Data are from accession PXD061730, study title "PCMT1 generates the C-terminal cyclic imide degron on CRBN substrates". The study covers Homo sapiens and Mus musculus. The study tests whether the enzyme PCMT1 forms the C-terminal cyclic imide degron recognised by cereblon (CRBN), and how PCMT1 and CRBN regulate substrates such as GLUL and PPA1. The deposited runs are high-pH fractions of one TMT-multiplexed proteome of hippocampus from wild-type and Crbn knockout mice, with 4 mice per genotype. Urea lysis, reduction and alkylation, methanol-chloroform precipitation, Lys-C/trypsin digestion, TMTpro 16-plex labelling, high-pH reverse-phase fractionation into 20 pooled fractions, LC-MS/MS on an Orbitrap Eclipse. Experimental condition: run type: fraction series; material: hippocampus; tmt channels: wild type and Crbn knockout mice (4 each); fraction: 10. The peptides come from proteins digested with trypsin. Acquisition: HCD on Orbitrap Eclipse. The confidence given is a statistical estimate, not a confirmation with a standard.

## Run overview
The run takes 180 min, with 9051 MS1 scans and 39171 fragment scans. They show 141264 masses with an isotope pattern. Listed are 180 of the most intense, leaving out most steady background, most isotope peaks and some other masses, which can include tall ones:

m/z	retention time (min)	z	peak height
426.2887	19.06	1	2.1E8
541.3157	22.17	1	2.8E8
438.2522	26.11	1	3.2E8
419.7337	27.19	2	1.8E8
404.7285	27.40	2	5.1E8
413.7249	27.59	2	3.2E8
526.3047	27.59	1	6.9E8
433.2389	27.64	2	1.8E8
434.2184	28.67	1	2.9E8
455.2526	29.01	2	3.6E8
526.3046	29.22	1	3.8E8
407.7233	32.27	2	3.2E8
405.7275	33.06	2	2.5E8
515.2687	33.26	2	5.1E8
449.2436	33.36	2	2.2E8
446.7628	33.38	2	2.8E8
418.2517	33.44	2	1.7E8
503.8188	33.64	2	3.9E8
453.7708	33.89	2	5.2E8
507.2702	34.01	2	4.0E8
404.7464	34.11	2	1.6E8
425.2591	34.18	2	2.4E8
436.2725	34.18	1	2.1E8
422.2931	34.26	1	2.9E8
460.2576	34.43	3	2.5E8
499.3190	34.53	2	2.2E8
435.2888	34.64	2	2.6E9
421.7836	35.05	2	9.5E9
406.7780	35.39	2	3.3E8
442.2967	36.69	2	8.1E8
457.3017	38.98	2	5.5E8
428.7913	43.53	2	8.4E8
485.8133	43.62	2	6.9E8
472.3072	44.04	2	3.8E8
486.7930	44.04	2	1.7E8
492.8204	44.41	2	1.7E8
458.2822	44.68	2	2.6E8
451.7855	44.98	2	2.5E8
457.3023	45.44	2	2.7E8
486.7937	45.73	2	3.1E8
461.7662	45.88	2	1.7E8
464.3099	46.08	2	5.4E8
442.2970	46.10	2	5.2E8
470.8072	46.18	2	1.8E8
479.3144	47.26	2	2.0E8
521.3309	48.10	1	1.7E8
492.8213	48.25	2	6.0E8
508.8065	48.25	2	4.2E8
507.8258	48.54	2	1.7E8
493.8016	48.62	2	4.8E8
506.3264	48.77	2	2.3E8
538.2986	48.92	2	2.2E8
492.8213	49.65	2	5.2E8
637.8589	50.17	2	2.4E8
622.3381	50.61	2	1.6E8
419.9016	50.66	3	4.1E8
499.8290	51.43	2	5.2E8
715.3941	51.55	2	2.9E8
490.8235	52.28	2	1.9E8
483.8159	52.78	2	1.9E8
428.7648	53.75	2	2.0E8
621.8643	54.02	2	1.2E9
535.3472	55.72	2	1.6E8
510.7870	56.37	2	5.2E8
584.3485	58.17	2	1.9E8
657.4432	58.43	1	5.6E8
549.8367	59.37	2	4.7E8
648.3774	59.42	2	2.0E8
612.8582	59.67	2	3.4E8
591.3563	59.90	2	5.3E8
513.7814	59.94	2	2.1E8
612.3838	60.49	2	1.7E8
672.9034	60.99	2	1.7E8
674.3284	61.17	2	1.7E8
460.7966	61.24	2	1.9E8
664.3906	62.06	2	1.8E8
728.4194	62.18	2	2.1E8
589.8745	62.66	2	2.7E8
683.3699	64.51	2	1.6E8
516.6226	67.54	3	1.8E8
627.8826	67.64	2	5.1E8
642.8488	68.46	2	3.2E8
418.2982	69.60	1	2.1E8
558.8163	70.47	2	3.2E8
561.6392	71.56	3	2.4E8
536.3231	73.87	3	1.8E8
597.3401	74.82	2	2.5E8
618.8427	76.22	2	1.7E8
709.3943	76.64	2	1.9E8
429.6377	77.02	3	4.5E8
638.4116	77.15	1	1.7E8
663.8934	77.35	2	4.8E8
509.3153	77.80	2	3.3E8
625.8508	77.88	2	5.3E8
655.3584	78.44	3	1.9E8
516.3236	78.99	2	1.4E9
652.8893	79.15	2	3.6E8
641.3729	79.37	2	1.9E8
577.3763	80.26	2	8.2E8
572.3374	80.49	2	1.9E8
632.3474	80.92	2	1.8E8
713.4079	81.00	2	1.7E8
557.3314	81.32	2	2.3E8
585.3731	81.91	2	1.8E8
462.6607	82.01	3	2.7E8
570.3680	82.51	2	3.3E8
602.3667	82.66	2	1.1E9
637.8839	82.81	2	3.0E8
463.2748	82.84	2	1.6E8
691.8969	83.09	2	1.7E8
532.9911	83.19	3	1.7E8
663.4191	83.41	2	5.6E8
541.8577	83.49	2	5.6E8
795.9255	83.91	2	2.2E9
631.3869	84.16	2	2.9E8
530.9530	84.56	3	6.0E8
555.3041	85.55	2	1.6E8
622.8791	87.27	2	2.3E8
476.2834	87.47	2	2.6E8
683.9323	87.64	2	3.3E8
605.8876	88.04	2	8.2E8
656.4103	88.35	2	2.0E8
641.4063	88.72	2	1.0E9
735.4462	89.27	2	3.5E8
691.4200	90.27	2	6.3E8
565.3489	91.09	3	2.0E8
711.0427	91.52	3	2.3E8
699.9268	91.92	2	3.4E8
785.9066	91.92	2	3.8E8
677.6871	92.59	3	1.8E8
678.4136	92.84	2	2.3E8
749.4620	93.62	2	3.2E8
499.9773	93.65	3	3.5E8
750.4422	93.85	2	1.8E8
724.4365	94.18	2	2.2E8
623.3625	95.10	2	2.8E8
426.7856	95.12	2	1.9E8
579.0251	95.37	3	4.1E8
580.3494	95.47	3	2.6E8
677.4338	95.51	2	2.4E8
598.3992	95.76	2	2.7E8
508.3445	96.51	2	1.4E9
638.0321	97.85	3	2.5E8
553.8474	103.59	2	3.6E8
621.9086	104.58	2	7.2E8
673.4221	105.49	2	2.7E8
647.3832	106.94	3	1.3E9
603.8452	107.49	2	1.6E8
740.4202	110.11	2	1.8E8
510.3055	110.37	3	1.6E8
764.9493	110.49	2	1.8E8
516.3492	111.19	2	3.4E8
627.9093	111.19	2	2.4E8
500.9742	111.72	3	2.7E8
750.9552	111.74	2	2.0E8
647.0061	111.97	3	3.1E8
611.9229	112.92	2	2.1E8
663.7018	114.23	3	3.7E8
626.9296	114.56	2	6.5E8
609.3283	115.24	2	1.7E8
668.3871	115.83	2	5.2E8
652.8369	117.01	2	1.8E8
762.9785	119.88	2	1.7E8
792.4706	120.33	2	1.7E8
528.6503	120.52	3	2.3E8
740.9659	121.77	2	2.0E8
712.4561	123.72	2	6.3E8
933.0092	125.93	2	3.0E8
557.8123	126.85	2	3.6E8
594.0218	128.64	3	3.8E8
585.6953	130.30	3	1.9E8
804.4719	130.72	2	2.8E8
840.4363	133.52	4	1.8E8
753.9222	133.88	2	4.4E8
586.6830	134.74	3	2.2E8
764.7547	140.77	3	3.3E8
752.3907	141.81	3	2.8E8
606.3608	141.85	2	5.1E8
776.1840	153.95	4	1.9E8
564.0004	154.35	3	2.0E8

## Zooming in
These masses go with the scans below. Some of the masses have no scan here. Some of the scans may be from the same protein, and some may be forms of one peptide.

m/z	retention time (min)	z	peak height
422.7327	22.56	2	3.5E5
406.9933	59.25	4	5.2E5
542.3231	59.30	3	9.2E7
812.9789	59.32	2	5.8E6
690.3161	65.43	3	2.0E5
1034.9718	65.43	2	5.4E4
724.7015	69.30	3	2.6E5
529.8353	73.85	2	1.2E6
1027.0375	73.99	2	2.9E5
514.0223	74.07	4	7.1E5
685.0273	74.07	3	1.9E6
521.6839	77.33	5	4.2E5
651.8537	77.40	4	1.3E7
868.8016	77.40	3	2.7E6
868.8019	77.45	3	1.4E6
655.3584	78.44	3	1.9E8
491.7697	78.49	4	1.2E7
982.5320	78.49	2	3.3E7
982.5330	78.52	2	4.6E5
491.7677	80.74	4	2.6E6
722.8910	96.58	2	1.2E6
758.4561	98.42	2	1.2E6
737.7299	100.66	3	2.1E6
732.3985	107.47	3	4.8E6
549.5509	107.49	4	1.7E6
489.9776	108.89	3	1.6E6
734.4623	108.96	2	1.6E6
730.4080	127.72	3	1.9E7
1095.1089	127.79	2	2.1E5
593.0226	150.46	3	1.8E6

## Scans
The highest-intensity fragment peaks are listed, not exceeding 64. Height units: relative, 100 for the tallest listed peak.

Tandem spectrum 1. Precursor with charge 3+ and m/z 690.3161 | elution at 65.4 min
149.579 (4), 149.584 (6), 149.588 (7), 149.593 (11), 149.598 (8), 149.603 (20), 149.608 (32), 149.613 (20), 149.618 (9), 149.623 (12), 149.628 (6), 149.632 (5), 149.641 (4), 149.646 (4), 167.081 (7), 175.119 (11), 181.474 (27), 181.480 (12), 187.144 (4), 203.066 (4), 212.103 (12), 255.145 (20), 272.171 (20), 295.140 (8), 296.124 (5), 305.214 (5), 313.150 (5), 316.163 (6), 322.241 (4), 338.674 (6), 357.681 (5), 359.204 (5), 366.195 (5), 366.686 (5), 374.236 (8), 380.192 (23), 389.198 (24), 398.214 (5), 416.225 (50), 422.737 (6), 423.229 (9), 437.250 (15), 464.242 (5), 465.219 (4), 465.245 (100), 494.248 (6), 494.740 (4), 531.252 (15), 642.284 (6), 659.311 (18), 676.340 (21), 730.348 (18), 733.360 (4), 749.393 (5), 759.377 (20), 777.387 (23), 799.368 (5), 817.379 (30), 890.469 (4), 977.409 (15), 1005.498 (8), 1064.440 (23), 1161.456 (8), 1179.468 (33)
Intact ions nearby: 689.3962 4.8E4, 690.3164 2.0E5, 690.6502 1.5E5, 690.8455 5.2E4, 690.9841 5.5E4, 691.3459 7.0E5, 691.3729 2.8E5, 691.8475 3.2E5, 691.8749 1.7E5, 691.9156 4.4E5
Peak labels: 175.119 y1 | 272.171 y2 | 359.204 y3 | 416.225 y4 | 531.252 y5 | 659.311 y6 | 730.348 y7 | 817.379 y8 | 977.409 y9 | 1064.440 y10 | 1179.468 y11 | 465.245 b1 | 676.340 b3 | 777.387 b4 | 890.469 b5 | 1005.498 b6 | 255.145 y2-17 | 398.214 y4-18 | 642.284 y6-17 | 799.368 y8-18 | 1161.456 y11-18 | 759.377 b4-18 | 437.250 a1 | 749.393 a4 | 203.066 DS internal | 212.103 PN internal | 295.140 PNT-18 internal | 313.150 PNT internal | 305.214 intact tag
Interpretation: [TMTpro]-C[Carbamidomethyl]PNTLDSC[Carbamidomethyl]SAQDGSPR, probability 99%
Protein: KICSTOR complex protein SZT2 (Szt2, A2A9C3)

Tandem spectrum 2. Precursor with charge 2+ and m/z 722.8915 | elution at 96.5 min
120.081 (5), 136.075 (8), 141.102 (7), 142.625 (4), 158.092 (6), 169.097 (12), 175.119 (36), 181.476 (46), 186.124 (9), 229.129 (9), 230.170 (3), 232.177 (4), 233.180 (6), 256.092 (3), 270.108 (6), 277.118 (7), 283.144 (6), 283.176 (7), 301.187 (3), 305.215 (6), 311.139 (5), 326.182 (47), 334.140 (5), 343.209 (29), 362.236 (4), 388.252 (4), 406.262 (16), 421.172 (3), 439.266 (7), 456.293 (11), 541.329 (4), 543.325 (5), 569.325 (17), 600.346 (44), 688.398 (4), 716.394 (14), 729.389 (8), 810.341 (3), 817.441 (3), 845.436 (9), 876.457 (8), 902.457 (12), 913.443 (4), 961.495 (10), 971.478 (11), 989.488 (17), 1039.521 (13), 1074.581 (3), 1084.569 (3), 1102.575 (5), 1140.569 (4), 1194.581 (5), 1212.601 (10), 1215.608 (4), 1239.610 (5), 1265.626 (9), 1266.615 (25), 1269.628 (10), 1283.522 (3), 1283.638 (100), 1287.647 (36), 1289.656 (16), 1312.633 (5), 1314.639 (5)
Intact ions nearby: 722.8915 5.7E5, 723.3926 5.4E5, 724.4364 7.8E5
Peak labels: 175.119 y1 | 343.209 y3 | 456.293 y4 | 543.325 y5 | 600.346 y6 | 729.389 y7 | 876.457 y8 | 1039.521 y9 | 406.262 b1 | 569.325 b2 | 716.394 b3 | 845.436 b4 | 902.457 b5 | 989.488 b6 | 1102.575 b7 | 158.092 y1-17 | 229.129 y2-17 | 326.182 y3-17 | 439.266 y4-17 | 971.478 b6-18 | 1084.569 b7-18 | 541.329 a2 | 688.398 a3 | 817.441 a4 | 961.495 a6 | 1074.581 a7 | 141.102 PA-28 internal | 169.097 PA internal | 277.118 FQ[Deamidated] internal | 283.144 YF-28 internal | 311.139 YF internal | 334.140 FQ[Deamidated]G internal | 421.172 FQ[Deamidated]GS internal | 120.081 immonium F | 136.075 immonium Y | 305.215 intact tag
Interpretation: [TMTpro]-TYFQ[Deamidated]GSLPAR, probability 99%
Protein: 2-iminobutanoate/2-iminopropanoate deaminase (Rida, P52760)

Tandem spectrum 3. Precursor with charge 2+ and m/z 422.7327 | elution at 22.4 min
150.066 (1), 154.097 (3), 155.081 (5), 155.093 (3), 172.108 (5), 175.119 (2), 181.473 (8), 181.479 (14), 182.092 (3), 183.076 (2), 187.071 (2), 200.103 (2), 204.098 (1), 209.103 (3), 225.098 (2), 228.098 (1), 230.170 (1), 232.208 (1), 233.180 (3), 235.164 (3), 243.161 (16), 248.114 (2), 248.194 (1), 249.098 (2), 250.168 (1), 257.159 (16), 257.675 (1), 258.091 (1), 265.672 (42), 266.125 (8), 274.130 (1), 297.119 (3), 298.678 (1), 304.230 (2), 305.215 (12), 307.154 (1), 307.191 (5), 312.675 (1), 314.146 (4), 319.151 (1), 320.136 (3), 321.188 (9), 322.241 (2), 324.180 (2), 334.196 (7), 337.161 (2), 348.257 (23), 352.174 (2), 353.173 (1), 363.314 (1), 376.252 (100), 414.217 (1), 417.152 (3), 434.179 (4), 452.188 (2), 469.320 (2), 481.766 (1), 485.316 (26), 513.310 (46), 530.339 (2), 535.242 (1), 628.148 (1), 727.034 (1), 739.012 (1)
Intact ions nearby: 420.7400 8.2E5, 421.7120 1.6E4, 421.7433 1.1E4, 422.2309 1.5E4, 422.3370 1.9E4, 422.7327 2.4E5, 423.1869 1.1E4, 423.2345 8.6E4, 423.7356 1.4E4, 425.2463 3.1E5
Peak labels: none
Interpretation: none found

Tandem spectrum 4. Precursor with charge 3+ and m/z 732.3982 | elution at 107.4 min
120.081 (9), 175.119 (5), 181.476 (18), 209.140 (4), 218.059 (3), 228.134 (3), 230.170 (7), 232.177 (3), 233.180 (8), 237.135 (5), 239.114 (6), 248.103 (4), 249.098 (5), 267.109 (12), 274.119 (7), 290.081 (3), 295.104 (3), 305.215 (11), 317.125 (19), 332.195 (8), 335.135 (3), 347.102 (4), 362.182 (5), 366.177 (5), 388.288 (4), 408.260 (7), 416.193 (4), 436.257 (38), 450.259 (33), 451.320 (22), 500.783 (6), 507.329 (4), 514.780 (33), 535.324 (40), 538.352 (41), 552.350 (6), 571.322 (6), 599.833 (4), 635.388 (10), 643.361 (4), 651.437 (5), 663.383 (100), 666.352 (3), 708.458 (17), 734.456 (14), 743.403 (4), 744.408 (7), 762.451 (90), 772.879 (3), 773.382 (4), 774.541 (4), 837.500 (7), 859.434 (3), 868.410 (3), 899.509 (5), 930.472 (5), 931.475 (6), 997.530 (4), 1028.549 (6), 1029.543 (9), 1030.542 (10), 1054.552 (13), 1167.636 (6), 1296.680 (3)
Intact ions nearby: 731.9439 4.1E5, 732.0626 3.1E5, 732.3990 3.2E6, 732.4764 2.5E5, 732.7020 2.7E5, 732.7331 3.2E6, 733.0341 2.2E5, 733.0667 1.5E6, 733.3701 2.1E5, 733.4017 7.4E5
Peak labels: 451.320 y1 | 538.352 y2 | 651.437 y3 | 708.458 y4 | 837.500 y5 | 997.530 y6 | 1054.552 y7 | 1167.636 y8 | 1296.680 y9 | 436.257 b1 | 535.324 b2 | 663.383 b3 | 762.451 b4 | 899.509 b5 | 450.259 b5^2 | 1028.549 b6 | 514.780 b6^2 | 571.322 b7^2 | 599.833 b8^2 | 772.879 b11^2 | 408.260 a1 | 507.329 a2 | 635.388 a3 | 734.456 a4 | 209.140 VH-28 internal | 218.059 GC[Carbamidomethyl] internal | 228.134 VQ internal | 237.135 VH internal | 239.114 HE-28 internal | 249.098 HE-18 internal | 267.109 HE internal | 290.081 C[Carbamidomethyl]E internal | 347.102 GC[Carbamidomethyl]E internal | 366.177 VHE internal | 305.215 intact tag | 773.382 b11^2 M+1
Interpretation: [TMTpro]-MVQVHELGC[Carbamidomethyl]EGISK[TMTpro], probability 99%
Protein: Protein transport protein Sec23A (Sec23a, Q01405)

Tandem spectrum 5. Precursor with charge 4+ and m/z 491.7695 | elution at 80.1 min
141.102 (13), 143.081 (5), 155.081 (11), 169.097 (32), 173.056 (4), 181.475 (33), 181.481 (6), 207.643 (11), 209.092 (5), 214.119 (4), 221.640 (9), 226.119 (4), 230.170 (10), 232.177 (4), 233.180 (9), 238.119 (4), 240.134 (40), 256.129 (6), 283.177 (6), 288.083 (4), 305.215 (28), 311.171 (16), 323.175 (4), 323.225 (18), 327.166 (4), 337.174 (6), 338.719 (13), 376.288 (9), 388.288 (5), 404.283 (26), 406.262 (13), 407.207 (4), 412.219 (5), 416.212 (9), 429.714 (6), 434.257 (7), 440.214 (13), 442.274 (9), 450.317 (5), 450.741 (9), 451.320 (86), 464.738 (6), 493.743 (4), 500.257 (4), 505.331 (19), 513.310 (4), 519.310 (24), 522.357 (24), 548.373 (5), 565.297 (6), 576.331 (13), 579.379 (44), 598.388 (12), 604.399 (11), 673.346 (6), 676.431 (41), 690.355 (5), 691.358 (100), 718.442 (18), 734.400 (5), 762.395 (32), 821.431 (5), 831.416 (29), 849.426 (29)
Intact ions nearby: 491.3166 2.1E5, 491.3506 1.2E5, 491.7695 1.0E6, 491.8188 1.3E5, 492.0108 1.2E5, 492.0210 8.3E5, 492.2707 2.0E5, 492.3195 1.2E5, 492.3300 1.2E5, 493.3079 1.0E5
Peak labels: 451.320 y1 | 522.357 y2 | 579.379 y3 | 676.431 y4 | 338.719 y4^2 | 404.283 b1 | 519.310 b2 | 576.331 b3 | 691.358 b4 | 762.395 b5 | 849.426 b6 | 505.331 y2-17 | 673.346 b4-18 | 831.416 b6-18 | 376.288 a1 | 734.400 a5 | 821.431 a6 | 141.102 PA-28 internal | 143.081 AA internal | 155.081 PG internal | 169.097 PA internal | 173.056 N[Deamidated]G internal | 214.119 AAA internal | 226.119 PGA internal | 238.119 ASP-18 internal | 240.134 PAA internal | 256.129 ASP internal | 288.083 N[Deamidated]GD internal | 311.171 PAAA internal | 327.166 ASPA internal | 440.214 PAAAE internal | 305.215 intact tag
Interpretation: [TMTpro]-VN[Deamidated]GDASPAAAEPGAK[TMTpro], probability 99%
Protein: Myristoylated alanine-rich C-kinase substrate (Marcks, P26645)

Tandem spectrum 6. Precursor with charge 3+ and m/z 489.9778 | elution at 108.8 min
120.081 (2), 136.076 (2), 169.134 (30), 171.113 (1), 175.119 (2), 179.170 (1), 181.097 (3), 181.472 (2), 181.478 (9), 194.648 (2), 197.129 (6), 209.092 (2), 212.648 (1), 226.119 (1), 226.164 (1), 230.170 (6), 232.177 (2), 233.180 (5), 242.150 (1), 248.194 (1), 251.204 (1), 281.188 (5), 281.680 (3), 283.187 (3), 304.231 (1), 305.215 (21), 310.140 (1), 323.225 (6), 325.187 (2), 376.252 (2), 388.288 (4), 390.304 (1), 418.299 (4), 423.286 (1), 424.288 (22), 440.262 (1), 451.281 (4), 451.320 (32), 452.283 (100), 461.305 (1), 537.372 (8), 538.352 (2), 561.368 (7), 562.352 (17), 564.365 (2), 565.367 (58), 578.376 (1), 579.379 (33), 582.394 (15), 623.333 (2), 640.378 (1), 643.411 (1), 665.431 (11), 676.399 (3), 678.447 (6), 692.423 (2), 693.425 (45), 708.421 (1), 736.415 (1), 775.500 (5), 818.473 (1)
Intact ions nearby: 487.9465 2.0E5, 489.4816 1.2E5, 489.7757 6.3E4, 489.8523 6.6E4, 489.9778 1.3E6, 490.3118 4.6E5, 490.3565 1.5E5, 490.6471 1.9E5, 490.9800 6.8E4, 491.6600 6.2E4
Peak labels: 451.320 y1 | 226.164 y1^2 | 579.379 y2 | 678.447 y3 | 775.500 y4 | 452.283 b1 | 565.367 b2 | 693.425 b3 | 561.368 y2-18 | 562.352 y2-17 | 281.680 y2-17^2 | 676.399 b3-17 | 424.288 a1 | 537.372 a2 | 665.431 a3 | 169.134 PV-28 internal | 197.129 PV internal | 226.119 QP internal | 242.150 LQ internal | 325.187 QPV internal | 120.081 immonium F | 305.215 intact tag
Interpretation: [TMTpro]-FLQPVQK[TMTpro], probability 99%
Protein: Protein transport protein Sec23A (Sec23a, Q01405)

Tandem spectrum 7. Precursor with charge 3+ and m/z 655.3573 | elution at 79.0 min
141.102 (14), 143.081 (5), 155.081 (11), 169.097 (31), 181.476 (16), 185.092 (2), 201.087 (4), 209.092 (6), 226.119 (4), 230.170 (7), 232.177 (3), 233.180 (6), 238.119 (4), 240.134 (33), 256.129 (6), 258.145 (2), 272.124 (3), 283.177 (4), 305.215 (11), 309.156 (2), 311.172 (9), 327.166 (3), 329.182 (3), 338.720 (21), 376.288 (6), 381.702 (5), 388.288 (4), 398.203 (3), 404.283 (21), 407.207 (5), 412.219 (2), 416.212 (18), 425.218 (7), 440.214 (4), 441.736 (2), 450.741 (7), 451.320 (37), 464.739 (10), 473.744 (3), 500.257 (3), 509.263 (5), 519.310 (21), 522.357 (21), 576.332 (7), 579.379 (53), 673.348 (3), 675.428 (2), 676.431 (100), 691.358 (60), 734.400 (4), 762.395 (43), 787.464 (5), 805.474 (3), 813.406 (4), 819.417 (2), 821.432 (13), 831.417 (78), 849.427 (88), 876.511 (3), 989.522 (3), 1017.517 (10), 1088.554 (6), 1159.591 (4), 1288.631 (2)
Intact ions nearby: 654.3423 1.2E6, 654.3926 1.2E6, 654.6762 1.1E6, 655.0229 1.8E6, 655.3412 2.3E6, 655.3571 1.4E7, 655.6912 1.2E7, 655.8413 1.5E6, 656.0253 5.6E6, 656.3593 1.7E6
Same neutral mass as scan 5, in a different charge state. Recurring here: that scan's b4, b5, b6, y1, y2, y3, y4 and y4^2.
Peak labels: 451.320 y1 | 522.357 y2 | 579.379 y3 | 676.431 y4 | 338.720 y4^2 | 805.474 y5 | 876.511 y6 | 404.283 b1 | 519.310 b2 | 576.332 b3 | 691.358 b4 | 762.395 b5 | 849.427 b6 | 1017.517 b8 | 1088.554 b9 | 1159.591 b10 | 1288.631 b11 | 787.464 y5-18 | 673.348 b4-18 | 831.417 b6-18 | 376.288 a1 | 734.400 a5 | 821.432 a6 | 989.522 a8 | 141.102 PA-28 internal | 143.081 AA internal | 155.081 PG internal | 169.097 PA internal | 185.092 SP internal | 201.087 AE internal | 226.119 PGA internal | 238.119 ASP-18 internal | 240.134 PAA internal | 256.129 ASP internal | 272.124 AAE internal | 311.172 PAAA internal | 327.166 ASPA internal | 440.214 PAAAE internal | 305.215 intact tag
Interpretation: [TMTpro]-VN[Deamidated]GDASPAAAEPGAK[TMTpro], probability 99%
Protein: Myristoylated alanine-rich C-kinase substrate (Marcks, P26645)

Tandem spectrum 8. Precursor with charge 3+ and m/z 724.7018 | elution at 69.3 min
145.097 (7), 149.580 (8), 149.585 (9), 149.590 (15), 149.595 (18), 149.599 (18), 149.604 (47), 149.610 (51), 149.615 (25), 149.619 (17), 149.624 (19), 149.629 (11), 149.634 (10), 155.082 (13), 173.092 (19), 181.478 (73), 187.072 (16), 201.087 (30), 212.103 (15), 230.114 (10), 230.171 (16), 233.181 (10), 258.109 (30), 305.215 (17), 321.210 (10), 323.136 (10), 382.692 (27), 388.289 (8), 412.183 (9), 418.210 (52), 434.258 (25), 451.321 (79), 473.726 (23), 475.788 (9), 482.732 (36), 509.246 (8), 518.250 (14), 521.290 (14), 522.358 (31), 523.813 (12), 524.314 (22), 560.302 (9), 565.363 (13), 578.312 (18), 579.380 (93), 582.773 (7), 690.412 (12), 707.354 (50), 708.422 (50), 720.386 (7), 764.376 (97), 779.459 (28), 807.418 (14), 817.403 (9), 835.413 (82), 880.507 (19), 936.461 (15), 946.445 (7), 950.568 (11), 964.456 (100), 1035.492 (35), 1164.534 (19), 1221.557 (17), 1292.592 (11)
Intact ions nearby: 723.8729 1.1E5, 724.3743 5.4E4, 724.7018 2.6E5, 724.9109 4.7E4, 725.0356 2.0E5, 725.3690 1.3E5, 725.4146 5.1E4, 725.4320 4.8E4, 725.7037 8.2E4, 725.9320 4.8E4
Peak labels: 451.321 y1 | 522.358 y2 | 579.380 y3 | 708.422 y4 | 779.459 y5 | 880.507 y6 | 434.258 b1 | 521.290 b2 | 578.312 b3 | 707.354 b4 | 764.376 b5 | 835.413 b6 | 964.456 b7 | 1035.492 b8 | 1164.534 b9 | 1221.557 b10 | 1292.592 b11 | 690.412 y4-18 | 560.302 b3-18 | 817.403 b6-18 | 946.445 b7-18 | 807.418 a6 | 936.461 a7 | 145.097 AT-28 internal | 155.082 AT-18 internal | 173.092 AT internal | 187.072 GE internal | 201.087 AE internal | 212.103 GAT-18 internal | 230.114 GAT internal | 258.109 EGA internal | 305.215 intact tag
Interpretation: [TMTpro]-ESGEGAEAEGATAEGAK[TMTpro], probability 99%
Protein: Myristoylated alanine-rich C-kinase substrate (Marcks, P26645)

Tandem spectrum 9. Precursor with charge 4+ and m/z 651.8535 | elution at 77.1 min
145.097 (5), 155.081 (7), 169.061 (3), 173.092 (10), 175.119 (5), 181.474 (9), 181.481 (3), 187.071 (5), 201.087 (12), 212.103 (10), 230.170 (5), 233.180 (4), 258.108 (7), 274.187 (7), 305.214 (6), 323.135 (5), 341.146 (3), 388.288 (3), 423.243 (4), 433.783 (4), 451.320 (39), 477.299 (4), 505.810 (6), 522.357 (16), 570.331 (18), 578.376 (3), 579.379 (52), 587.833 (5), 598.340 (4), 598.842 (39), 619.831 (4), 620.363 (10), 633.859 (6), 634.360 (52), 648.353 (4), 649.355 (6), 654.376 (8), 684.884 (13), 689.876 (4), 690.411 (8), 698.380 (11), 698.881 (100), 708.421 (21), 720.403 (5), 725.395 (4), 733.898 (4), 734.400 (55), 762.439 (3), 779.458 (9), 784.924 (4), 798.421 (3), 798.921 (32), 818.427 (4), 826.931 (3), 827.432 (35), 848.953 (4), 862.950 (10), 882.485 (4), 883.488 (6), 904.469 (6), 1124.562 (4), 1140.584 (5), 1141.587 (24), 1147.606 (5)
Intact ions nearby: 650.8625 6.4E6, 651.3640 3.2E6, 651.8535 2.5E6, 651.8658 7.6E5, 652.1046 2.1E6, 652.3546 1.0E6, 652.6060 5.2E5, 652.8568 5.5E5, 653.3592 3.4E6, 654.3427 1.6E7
Against scan 8, this peptide measures about 432.30 Da heavier. Shared peaks include that scan's y1, y2, y3, y4 and y5.
Peak labels: 451.320 y1 | 522.357 y2 | 579.379 y3 | 708.421 y4 | 779.458 y5 | 433.783 b2^2 | 477.299 b3^2 | 505.810 b4^2 | 570.331 b5^2 | 598.842 b6^2 | 634.360 b7^2 | 698.881 b8^2 | 734.400 b9^2 | 798.921 b10^2 | 827.432 b11^2 | 862.950 b12^2 | 690.411 y4-18 | 762.439 y5-17 | 689.876 b8-18^2 | 725.395 b9-18^2 | 818.427 b11-18^2 | 904.469 b13-18^2 | 145.097 AT-28 internal | 155.081 AT-18 internal | 169.061 GE-18 internal | 173.092 AT internal | 187.071 GE internal | 201.087 AE internal | 258.108 EGA internal | 305.214 intact tag
Interpretation: [TMTpro]-K[TMTpro]ESGEGAEAEGATAEGAK[TMTpro], probability 99%
Protein: Myristoylated alanine-rich C-kinase substrate (Marcks, P26645)

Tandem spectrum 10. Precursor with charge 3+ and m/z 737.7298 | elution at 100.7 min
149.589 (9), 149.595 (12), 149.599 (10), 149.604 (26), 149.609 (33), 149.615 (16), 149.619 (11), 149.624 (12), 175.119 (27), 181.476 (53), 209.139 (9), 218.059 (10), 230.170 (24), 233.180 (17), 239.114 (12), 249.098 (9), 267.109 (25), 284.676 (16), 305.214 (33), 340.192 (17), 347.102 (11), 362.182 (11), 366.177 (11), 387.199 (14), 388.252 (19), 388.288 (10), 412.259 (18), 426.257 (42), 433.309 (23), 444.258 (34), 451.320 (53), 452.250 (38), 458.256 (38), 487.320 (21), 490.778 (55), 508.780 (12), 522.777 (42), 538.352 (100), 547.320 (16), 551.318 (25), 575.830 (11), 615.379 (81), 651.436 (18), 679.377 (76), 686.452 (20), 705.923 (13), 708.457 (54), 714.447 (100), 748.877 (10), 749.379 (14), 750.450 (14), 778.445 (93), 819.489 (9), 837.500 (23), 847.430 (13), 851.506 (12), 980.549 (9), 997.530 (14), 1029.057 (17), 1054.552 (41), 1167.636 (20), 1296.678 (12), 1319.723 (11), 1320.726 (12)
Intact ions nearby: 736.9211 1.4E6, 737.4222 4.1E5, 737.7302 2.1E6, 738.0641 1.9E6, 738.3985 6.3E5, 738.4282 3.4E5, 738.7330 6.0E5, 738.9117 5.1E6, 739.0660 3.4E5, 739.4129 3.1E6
Against scan 4, this peptide measures about 15.99 Da heavier. Recurring here: that scan's y2, y3, y4, y5, y6, y7, y8 and y9. Shifted by that mass, divided by the ion's charge: that scan's b1 to 452.250, b2 to 551.318, b3 to 679.377, b4 to 778.445, b5^2 to 458.256.
Peak labels: 451.320 y1 | 538.352 y2 | 651.436 y3 | 708.457 y4 | 837.500 y5 | 997.530 y6 | 1054.552 y7 | 1167.636 y8 | 1296.678 y9 | 452.250 b1 | 551.318 b2 | 679.377 b3 | 778.445 b4 | 458.256 b5^2 | 522.777 b6^2 | 433.309 y1-18 | 819.489 y5-18 | 487.320 b2-64 | 615.379 b3-64 | 714.447 b4-64 | 851.506 b5-64 | 980.549 b6-64 | 750.450 a4 | 347.102 GC[Carbamidomethyl]E internal | 366.177 VHE internal | 305.214 intact tag
Interpretation: [TMTpro]-M[Oxidation]VQVHELGC[Carbamidomethyl]EGISK[TMTpro], probability 99%
Protein: Protein transport protein Sec23A (Sec23a, Q01405)

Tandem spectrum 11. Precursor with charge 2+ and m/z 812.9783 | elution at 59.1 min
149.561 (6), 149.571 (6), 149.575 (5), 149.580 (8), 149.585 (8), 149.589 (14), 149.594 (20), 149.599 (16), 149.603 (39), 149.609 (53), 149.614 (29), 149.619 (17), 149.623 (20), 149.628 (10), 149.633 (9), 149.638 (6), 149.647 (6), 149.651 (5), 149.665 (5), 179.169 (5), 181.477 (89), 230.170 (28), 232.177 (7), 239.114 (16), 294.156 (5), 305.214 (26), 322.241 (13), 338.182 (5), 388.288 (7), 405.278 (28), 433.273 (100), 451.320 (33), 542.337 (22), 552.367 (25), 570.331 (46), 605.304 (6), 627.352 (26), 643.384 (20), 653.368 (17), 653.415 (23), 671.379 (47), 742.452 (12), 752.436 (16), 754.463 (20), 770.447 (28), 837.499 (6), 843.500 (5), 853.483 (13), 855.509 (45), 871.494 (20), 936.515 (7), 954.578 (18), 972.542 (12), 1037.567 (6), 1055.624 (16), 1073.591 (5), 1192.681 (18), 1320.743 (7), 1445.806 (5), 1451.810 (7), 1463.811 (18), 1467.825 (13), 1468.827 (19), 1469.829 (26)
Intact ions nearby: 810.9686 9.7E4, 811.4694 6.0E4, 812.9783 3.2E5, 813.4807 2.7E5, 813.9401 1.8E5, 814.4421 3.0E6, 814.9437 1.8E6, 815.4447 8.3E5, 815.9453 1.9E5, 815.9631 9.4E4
Peak labels: 451.320 y1 | 552.367 y2 | 653.415 y3 | 754.463 y4 | 855.509 y5 | 954.578 y6 | 1055.624 y7 | 1192.681 y8 | 433.273 b1 | 570.331 b2 | 671.379 b3 | 770.447 b4 | 871.494 b5 | 972.542 b6 | 1073.591 b7 | 837.499 y5-18 | 653.368 b3-18 | 752.436 b4-18 | 853.483 b5-18 | 405.278 a1 | 542.337 a2 | 643.384 a3 | 742.452 a4 | 843.500 a5 | 239.114 HT internal | 338.182 HTV internal | 305.214 intact tag
Interpretation: [TMTpro]-QHTVTTTTK[TMTpro], probability 99%
Protein: Major prion protein (Prnp, P04925)

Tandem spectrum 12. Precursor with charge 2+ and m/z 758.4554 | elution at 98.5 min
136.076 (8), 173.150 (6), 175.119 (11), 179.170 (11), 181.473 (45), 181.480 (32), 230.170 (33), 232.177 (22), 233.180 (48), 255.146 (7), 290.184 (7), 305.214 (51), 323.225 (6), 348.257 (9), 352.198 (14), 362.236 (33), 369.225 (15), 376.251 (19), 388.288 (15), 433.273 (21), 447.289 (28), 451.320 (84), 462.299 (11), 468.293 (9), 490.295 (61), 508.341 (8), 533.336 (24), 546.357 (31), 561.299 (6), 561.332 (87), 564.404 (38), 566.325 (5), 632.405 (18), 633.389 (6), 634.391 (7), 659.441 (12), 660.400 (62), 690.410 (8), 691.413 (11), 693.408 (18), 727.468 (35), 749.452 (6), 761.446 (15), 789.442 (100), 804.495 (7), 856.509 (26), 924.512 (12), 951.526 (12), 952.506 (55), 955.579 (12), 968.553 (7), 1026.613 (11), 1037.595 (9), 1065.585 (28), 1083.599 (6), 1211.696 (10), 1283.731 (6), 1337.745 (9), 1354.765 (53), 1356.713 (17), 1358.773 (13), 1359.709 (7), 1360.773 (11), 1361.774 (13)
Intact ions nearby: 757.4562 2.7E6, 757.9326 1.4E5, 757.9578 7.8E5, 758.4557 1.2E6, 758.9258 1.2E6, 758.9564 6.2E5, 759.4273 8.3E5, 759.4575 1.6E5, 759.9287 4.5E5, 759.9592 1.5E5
Peak labels: 451.320 y1 | 564.404 y2 | 727.468 y3 | 856.509 y4 | 955.579 y5 | 1026.613 y6 | 362.236 b1 | 490.295 b2 | 561.332 b3 | 660.400 b4 | 789.442 b5 | 952.506 b6 | 1065.585 b7 | 462.299 a2 | 533.336 a3 | 632.405 a4 | 761.446 a5 | 924.512 a6 | 1037.595 a7 | 749.452 precursor-18^2 | 136.076 immonium Y | 305.214 intact tag
Interpretation: [TMTpro]-GQAVEYLK[TMTpro], probability 99%
Protein: VIP36-like protein (Lman2l, P59481)

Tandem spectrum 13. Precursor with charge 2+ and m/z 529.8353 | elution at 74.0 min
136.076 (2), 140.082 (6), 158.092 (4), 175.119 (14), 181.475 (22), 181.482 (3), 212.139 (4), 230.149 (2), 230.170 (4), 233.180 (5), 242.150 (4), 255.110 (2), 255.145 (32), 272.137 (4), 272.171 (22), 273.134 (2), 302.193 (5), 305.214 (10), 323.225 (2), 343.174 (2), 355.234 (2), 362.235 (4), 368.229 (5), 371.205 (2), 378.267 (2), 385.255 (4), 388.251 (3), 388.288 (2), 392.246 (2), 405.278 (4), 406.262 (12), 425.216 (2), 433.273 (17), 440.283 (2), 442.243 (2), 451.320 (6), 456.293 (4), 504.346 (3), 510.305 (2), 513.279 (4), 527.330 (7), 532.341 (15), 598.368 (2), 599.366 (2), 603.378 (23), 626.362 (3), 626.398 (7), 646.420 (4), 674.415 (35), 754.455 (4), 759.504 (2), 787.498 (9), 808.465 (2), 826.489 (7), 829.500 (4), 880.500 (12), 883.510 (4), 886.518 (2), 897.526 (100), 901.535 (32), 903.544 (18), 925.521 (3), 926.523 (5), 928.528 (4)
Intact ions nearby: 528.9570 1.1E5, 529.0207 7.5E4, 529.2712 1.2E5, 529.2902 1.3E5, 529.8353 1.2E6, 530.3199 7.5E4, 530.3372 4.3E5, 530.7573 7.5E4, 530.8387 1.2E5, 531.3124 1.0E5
Peak labels: 175.119 y1 | 272.171 y2 | 385.255 y3 | 456.293 y4 | 527.330 y5 | 626.398 y6 | 433.273 b1 | 532.341 b2 | 603.378 b3 | 674.415 b4 | 787.498 b5 | 158.092 y1-17 | 255.145 y2-17 | 368.229 y3-17 | 510.305 y5-17 | 405.278 a1 | 504.346 a2 | 646.420 a4 | 759.504 a5 | 242.150 VAA internal | 355.234 VAAL internal | 305.214 intact tag
Interpretation: [TMTpro]-QVAALPR, probability 99%
Protein: 2-iminobutanoate/2-iminopropanoate deaminase (Rida, P52760)

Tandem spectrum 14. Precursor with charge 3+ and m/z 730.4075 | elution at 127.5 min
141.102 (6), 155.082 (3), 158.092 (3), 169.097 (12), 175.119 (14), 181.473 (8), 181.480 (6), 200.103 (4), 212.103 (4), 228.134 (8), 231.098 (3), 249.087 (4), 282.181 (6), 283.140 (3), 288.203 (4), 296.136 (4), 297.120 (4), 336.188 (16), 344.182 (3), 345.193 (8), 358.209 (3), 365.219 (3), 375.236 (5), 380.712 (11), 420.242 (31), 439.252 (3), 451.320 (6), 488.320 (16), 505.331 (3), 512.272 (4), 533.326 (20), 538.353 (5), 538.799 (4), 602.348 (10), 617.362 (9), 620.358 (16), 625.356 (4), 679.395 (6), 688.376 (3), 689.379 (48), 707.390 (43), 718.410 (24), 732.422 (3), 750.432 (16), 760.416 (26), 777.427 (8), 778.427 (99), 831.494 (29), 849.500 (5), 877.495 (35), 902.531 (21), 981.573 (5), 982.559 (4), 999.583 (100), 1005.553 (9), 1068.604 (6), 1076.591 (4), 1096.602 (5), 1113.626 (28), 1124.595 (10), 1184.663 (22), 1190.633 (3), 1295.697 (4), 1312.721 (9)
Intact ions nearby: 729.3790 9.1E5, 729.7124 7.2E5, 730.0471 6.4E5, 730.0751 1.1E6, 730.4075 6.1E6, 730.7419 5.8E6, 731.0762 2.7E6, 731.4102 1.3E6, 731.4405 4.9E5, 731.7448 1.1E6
Peak labels: 175.119 y1 | 288.203 y2 | 375.236 y3 | 488.320 y4 | 617.362 y5 | 718.410 y6 | 831.494 y7 | 902.531 y8 | 999.583 y9 | 1113.626 y10 | 1184.663 y11 | 1312.721 y12 | 420.242 b1 | 533.326 b2 | 620.358 b3 | 707.390 b4 | 778.427 b5 | 877.495 b6 | 1005.553 b7 | 1076.591 b8 | 1190.633 b9 | 158.092 y1-17 | 358.209 y3-17 | 981.573 y9-18 | 982.559 y9-17 | 1096.602 y10-17 | 1295.697 y12-17 | 602.348 b3-18 | 689.379 b4-18 | 760.416 b5-18 | 505.331 a2 | 679.395 a4 | 750.432 a5 | 849.500 a6 | 141.102 PA-28 internal | 169.097 PA internal | 200.103 QA internal | 212.103 NP internal | 228.134 VQ internal | 231.098 TE internal | 282.181 PAL internal | 283.140 ANP internal | 344.182 LTE internal | 512.272 PALTE internal | 625.356 PALTEL internal
Interpretation: [TMTpro]-DISSAVQANPALTELSLR, probability 99%
Protein: Ribonuclease inhibitor (Rnh1, Q91VI7)

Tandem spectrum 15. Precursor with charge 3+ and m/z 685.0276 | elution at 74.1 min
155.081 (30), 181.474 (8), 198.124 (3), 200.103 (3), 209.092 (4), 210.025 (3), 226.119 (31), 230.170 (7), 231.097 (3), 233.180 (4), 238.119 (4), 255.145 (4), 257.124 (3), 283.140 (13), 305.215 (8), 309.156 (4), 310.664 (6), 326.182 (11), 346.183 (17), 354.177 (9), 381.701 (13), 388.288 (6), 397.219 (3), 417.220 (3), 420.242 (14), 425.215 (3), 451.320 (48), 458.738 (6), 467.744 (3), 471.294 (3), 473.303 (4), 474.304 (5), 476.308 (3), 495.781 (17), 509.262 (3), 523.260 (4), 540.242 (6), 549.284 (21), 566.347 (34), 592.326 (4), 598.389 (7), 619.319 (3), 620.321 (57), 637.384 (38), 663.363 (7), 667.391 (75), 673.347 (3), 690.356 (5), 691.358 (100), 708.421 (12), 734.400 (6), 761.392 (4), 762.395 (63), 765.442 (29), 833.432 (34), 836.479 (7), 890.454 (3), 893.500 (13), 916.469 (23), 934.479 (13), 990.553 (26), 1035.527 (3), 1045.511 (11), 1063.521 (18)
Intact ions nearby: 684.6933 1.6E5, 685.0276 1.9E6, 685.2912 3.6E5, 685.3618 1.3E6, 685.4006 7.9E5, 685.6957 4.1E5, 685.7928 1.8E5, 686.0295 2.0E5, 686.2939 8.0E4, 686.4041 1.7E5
Peak labels: 451.320 y1 | 566.347 y2 | 637.384 y3 | 708.421 y4 | 765.442 y5 | 836.479 y6 | 893.500 y7 | 990.553 y8 | 495.781 y8^2 | 420.242 b1 | 549.284 b2 | 620.321 b3 | 691.358 b4 | 762.395 b5 | 833.432 b6 | 934.479 b7 | 1063.521 b8 | 673.347 b4-18 | 916.469 b7-18 | 1045.511 b8-18 | 592.326 a3 | 663.363 a4 | 734.400 a5 | 1035.527 a8 | 155.081 PG internal | 200.103 AGA internal | 226.119 PGA internal | 231.097 TE internal | 257.124 GAGA internal | 283.140 PGAG internal | 354.177 PGAGA internal | 425.215 PGAGAA internal | 305.215 intact tag
Interpretation: [TMTpro]-DEAAAATEPGAGAADK[TMTpro], probability 99%
Protein: Myristoylated alanine-rich C-kinase substrate (Marcks, P26645)

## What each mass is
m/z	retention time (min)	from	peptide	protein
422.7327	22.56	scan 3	unknown	-
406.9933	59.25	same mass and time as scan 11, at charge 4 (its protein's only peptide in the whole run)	[TMTpro]-QHTVTTTTK[TMTpro]	Prnp (rests on one peptide)
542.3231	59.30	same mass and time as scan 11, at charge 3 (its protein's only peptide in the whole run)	[TMTpro]-QHTVTTTTK[TMTpro]	Prnp (rests on one peptide)
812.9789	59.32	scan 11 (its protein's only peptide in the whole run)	[TMTpro]-QHTVTTTTK[TMTpro]	Prnp (rests on one peptide)
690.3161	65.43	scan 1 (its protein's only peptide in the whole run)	[TMTpro]-C[Carbamidomethyl]PNTLDSC[Carbamidomethyl]SAQDGSPR	Szt2 (rests on one peptide)
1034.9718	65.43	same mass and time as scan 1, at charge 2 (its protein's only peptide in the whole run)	[TMTpro]-C[Carbamidomethyl]PNTLDSC[Carbamidomethyl]SAQDGSPR	Szt2 (rests on one peptide)
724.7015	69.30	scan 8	[TMTpro]-ESGEGAEAEGATAEGAK[TMTpro]	Marcks
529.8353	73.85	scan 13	[TMTpro]-QVAALPR	Rida
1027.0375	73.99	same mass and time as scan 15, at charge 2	[TMTpro]-DEAAAATEPGAGAADK[TMTpro]	Marcks
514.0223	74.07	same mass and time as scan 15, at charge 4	[TMTpro]-DEAAAATEPGAGAADK[TMTpro]	Marcks
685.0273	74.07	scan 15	[TMTpro]-DEAAAATEPGAGAADK[TMTpro]	Marcks
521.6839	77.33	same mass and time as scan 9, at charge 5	[TMTpro]-K[TMTpro]ESGEGAEAEGATAEGAK[TMTpro]	Marcks
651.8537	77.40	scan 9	[TMTpro]-K[TMTpro]ESGEGAEAEGATAEGAK[TMTpro]	Marcks
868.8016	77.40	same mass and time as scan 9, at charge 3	[TMTpro]-K[TMTpro]ESGEGAEAEGATAEGAK[TMTpro]	Marcks
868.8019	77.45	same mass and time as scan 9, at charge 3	[TMTpro]-K[TMTpro]ESGEGAEAEGATAEGAK[TMTpro]	Marcks
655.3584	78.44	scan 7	[TMTpro]-VN[Deamidated]GDASPAAAEPGAK[TMTpro]	Marcks
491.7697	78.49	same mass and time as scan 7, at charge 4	[TMTpro]-VN[Deamidated]GDASPAAAEPGAK[TMTpro]	Marcks
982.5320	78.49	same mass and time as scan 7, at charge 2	[TMTpro]-VN[Deamidated]GDASPAAAEPGAK[TMTpro]	Marcks
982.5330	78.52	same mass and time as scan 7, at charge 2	[TMTpro]-VN[Deamidated]GDASPAAAEPGAK[TMTpro]	Marcks
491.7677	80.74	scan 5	[TMTpro]-VN[Deamidated]GDASPAAAEPGAK[TMTpro]	Marcks
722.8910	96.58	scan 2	[TMTpro]-TYFQ[Deamidated]GSLPAR	Rida
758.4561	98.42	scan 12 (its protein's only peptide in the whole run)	[TMTpro]-GQAVEYLK[TMTpro]	Lman2l (rests on one peptide)
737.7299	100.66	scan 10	[TMTpro]-M[Oxidation]VQVHELGC[Carbamidomethyl]EGISK[TMTpro]	Sec23a
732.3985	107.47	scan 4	[TMTpro]-MVQVHELGC[Carbamidomethyl]EGISK[TMTpro]	Sec23a
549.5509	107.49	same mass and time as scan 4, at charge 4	[TMTpro]-MVQVHELGC[Carbamidomethyl]EGISK[TMTpro]	Sec23a
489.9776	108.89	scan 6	[TMTpro]-FLQPVQK[TMTpro]	Sec23a
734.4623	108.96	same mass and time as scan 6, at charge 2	[TMTpro]-FLQPVQK[TMTpro]	Sec23a
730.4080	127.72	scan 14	[TMTpro]-DISSAVQANPALTELSLR	Rnh1
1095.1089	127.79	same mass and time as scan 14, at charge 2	[TMTpro]-DISSAVQANPALTELSLR	Rnh1
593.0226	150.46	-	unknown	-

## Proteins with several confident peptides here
- Scans 2 and 13: 2 peptides of 2-iminobutanoate/2-iminopropanoate deaminase (Rida, P52760). These scans cover residues 98-107 and 111-117 of its 135 residues.
- Scans 4, 6 and 10: 2 peptides of Protein transport protein Sec23A (Sec23a, Q01405). These scans cover residues 172-185 and 229-235 of its 765 residues.
- Scans 5, 7, 8, 9 and 15: 4 peptides of Myristoylated alanine-rich C-kinase substrate (Marcks, P26645). These scans cover residues 41-55, 86-101 and 169-186 of its 309 residues.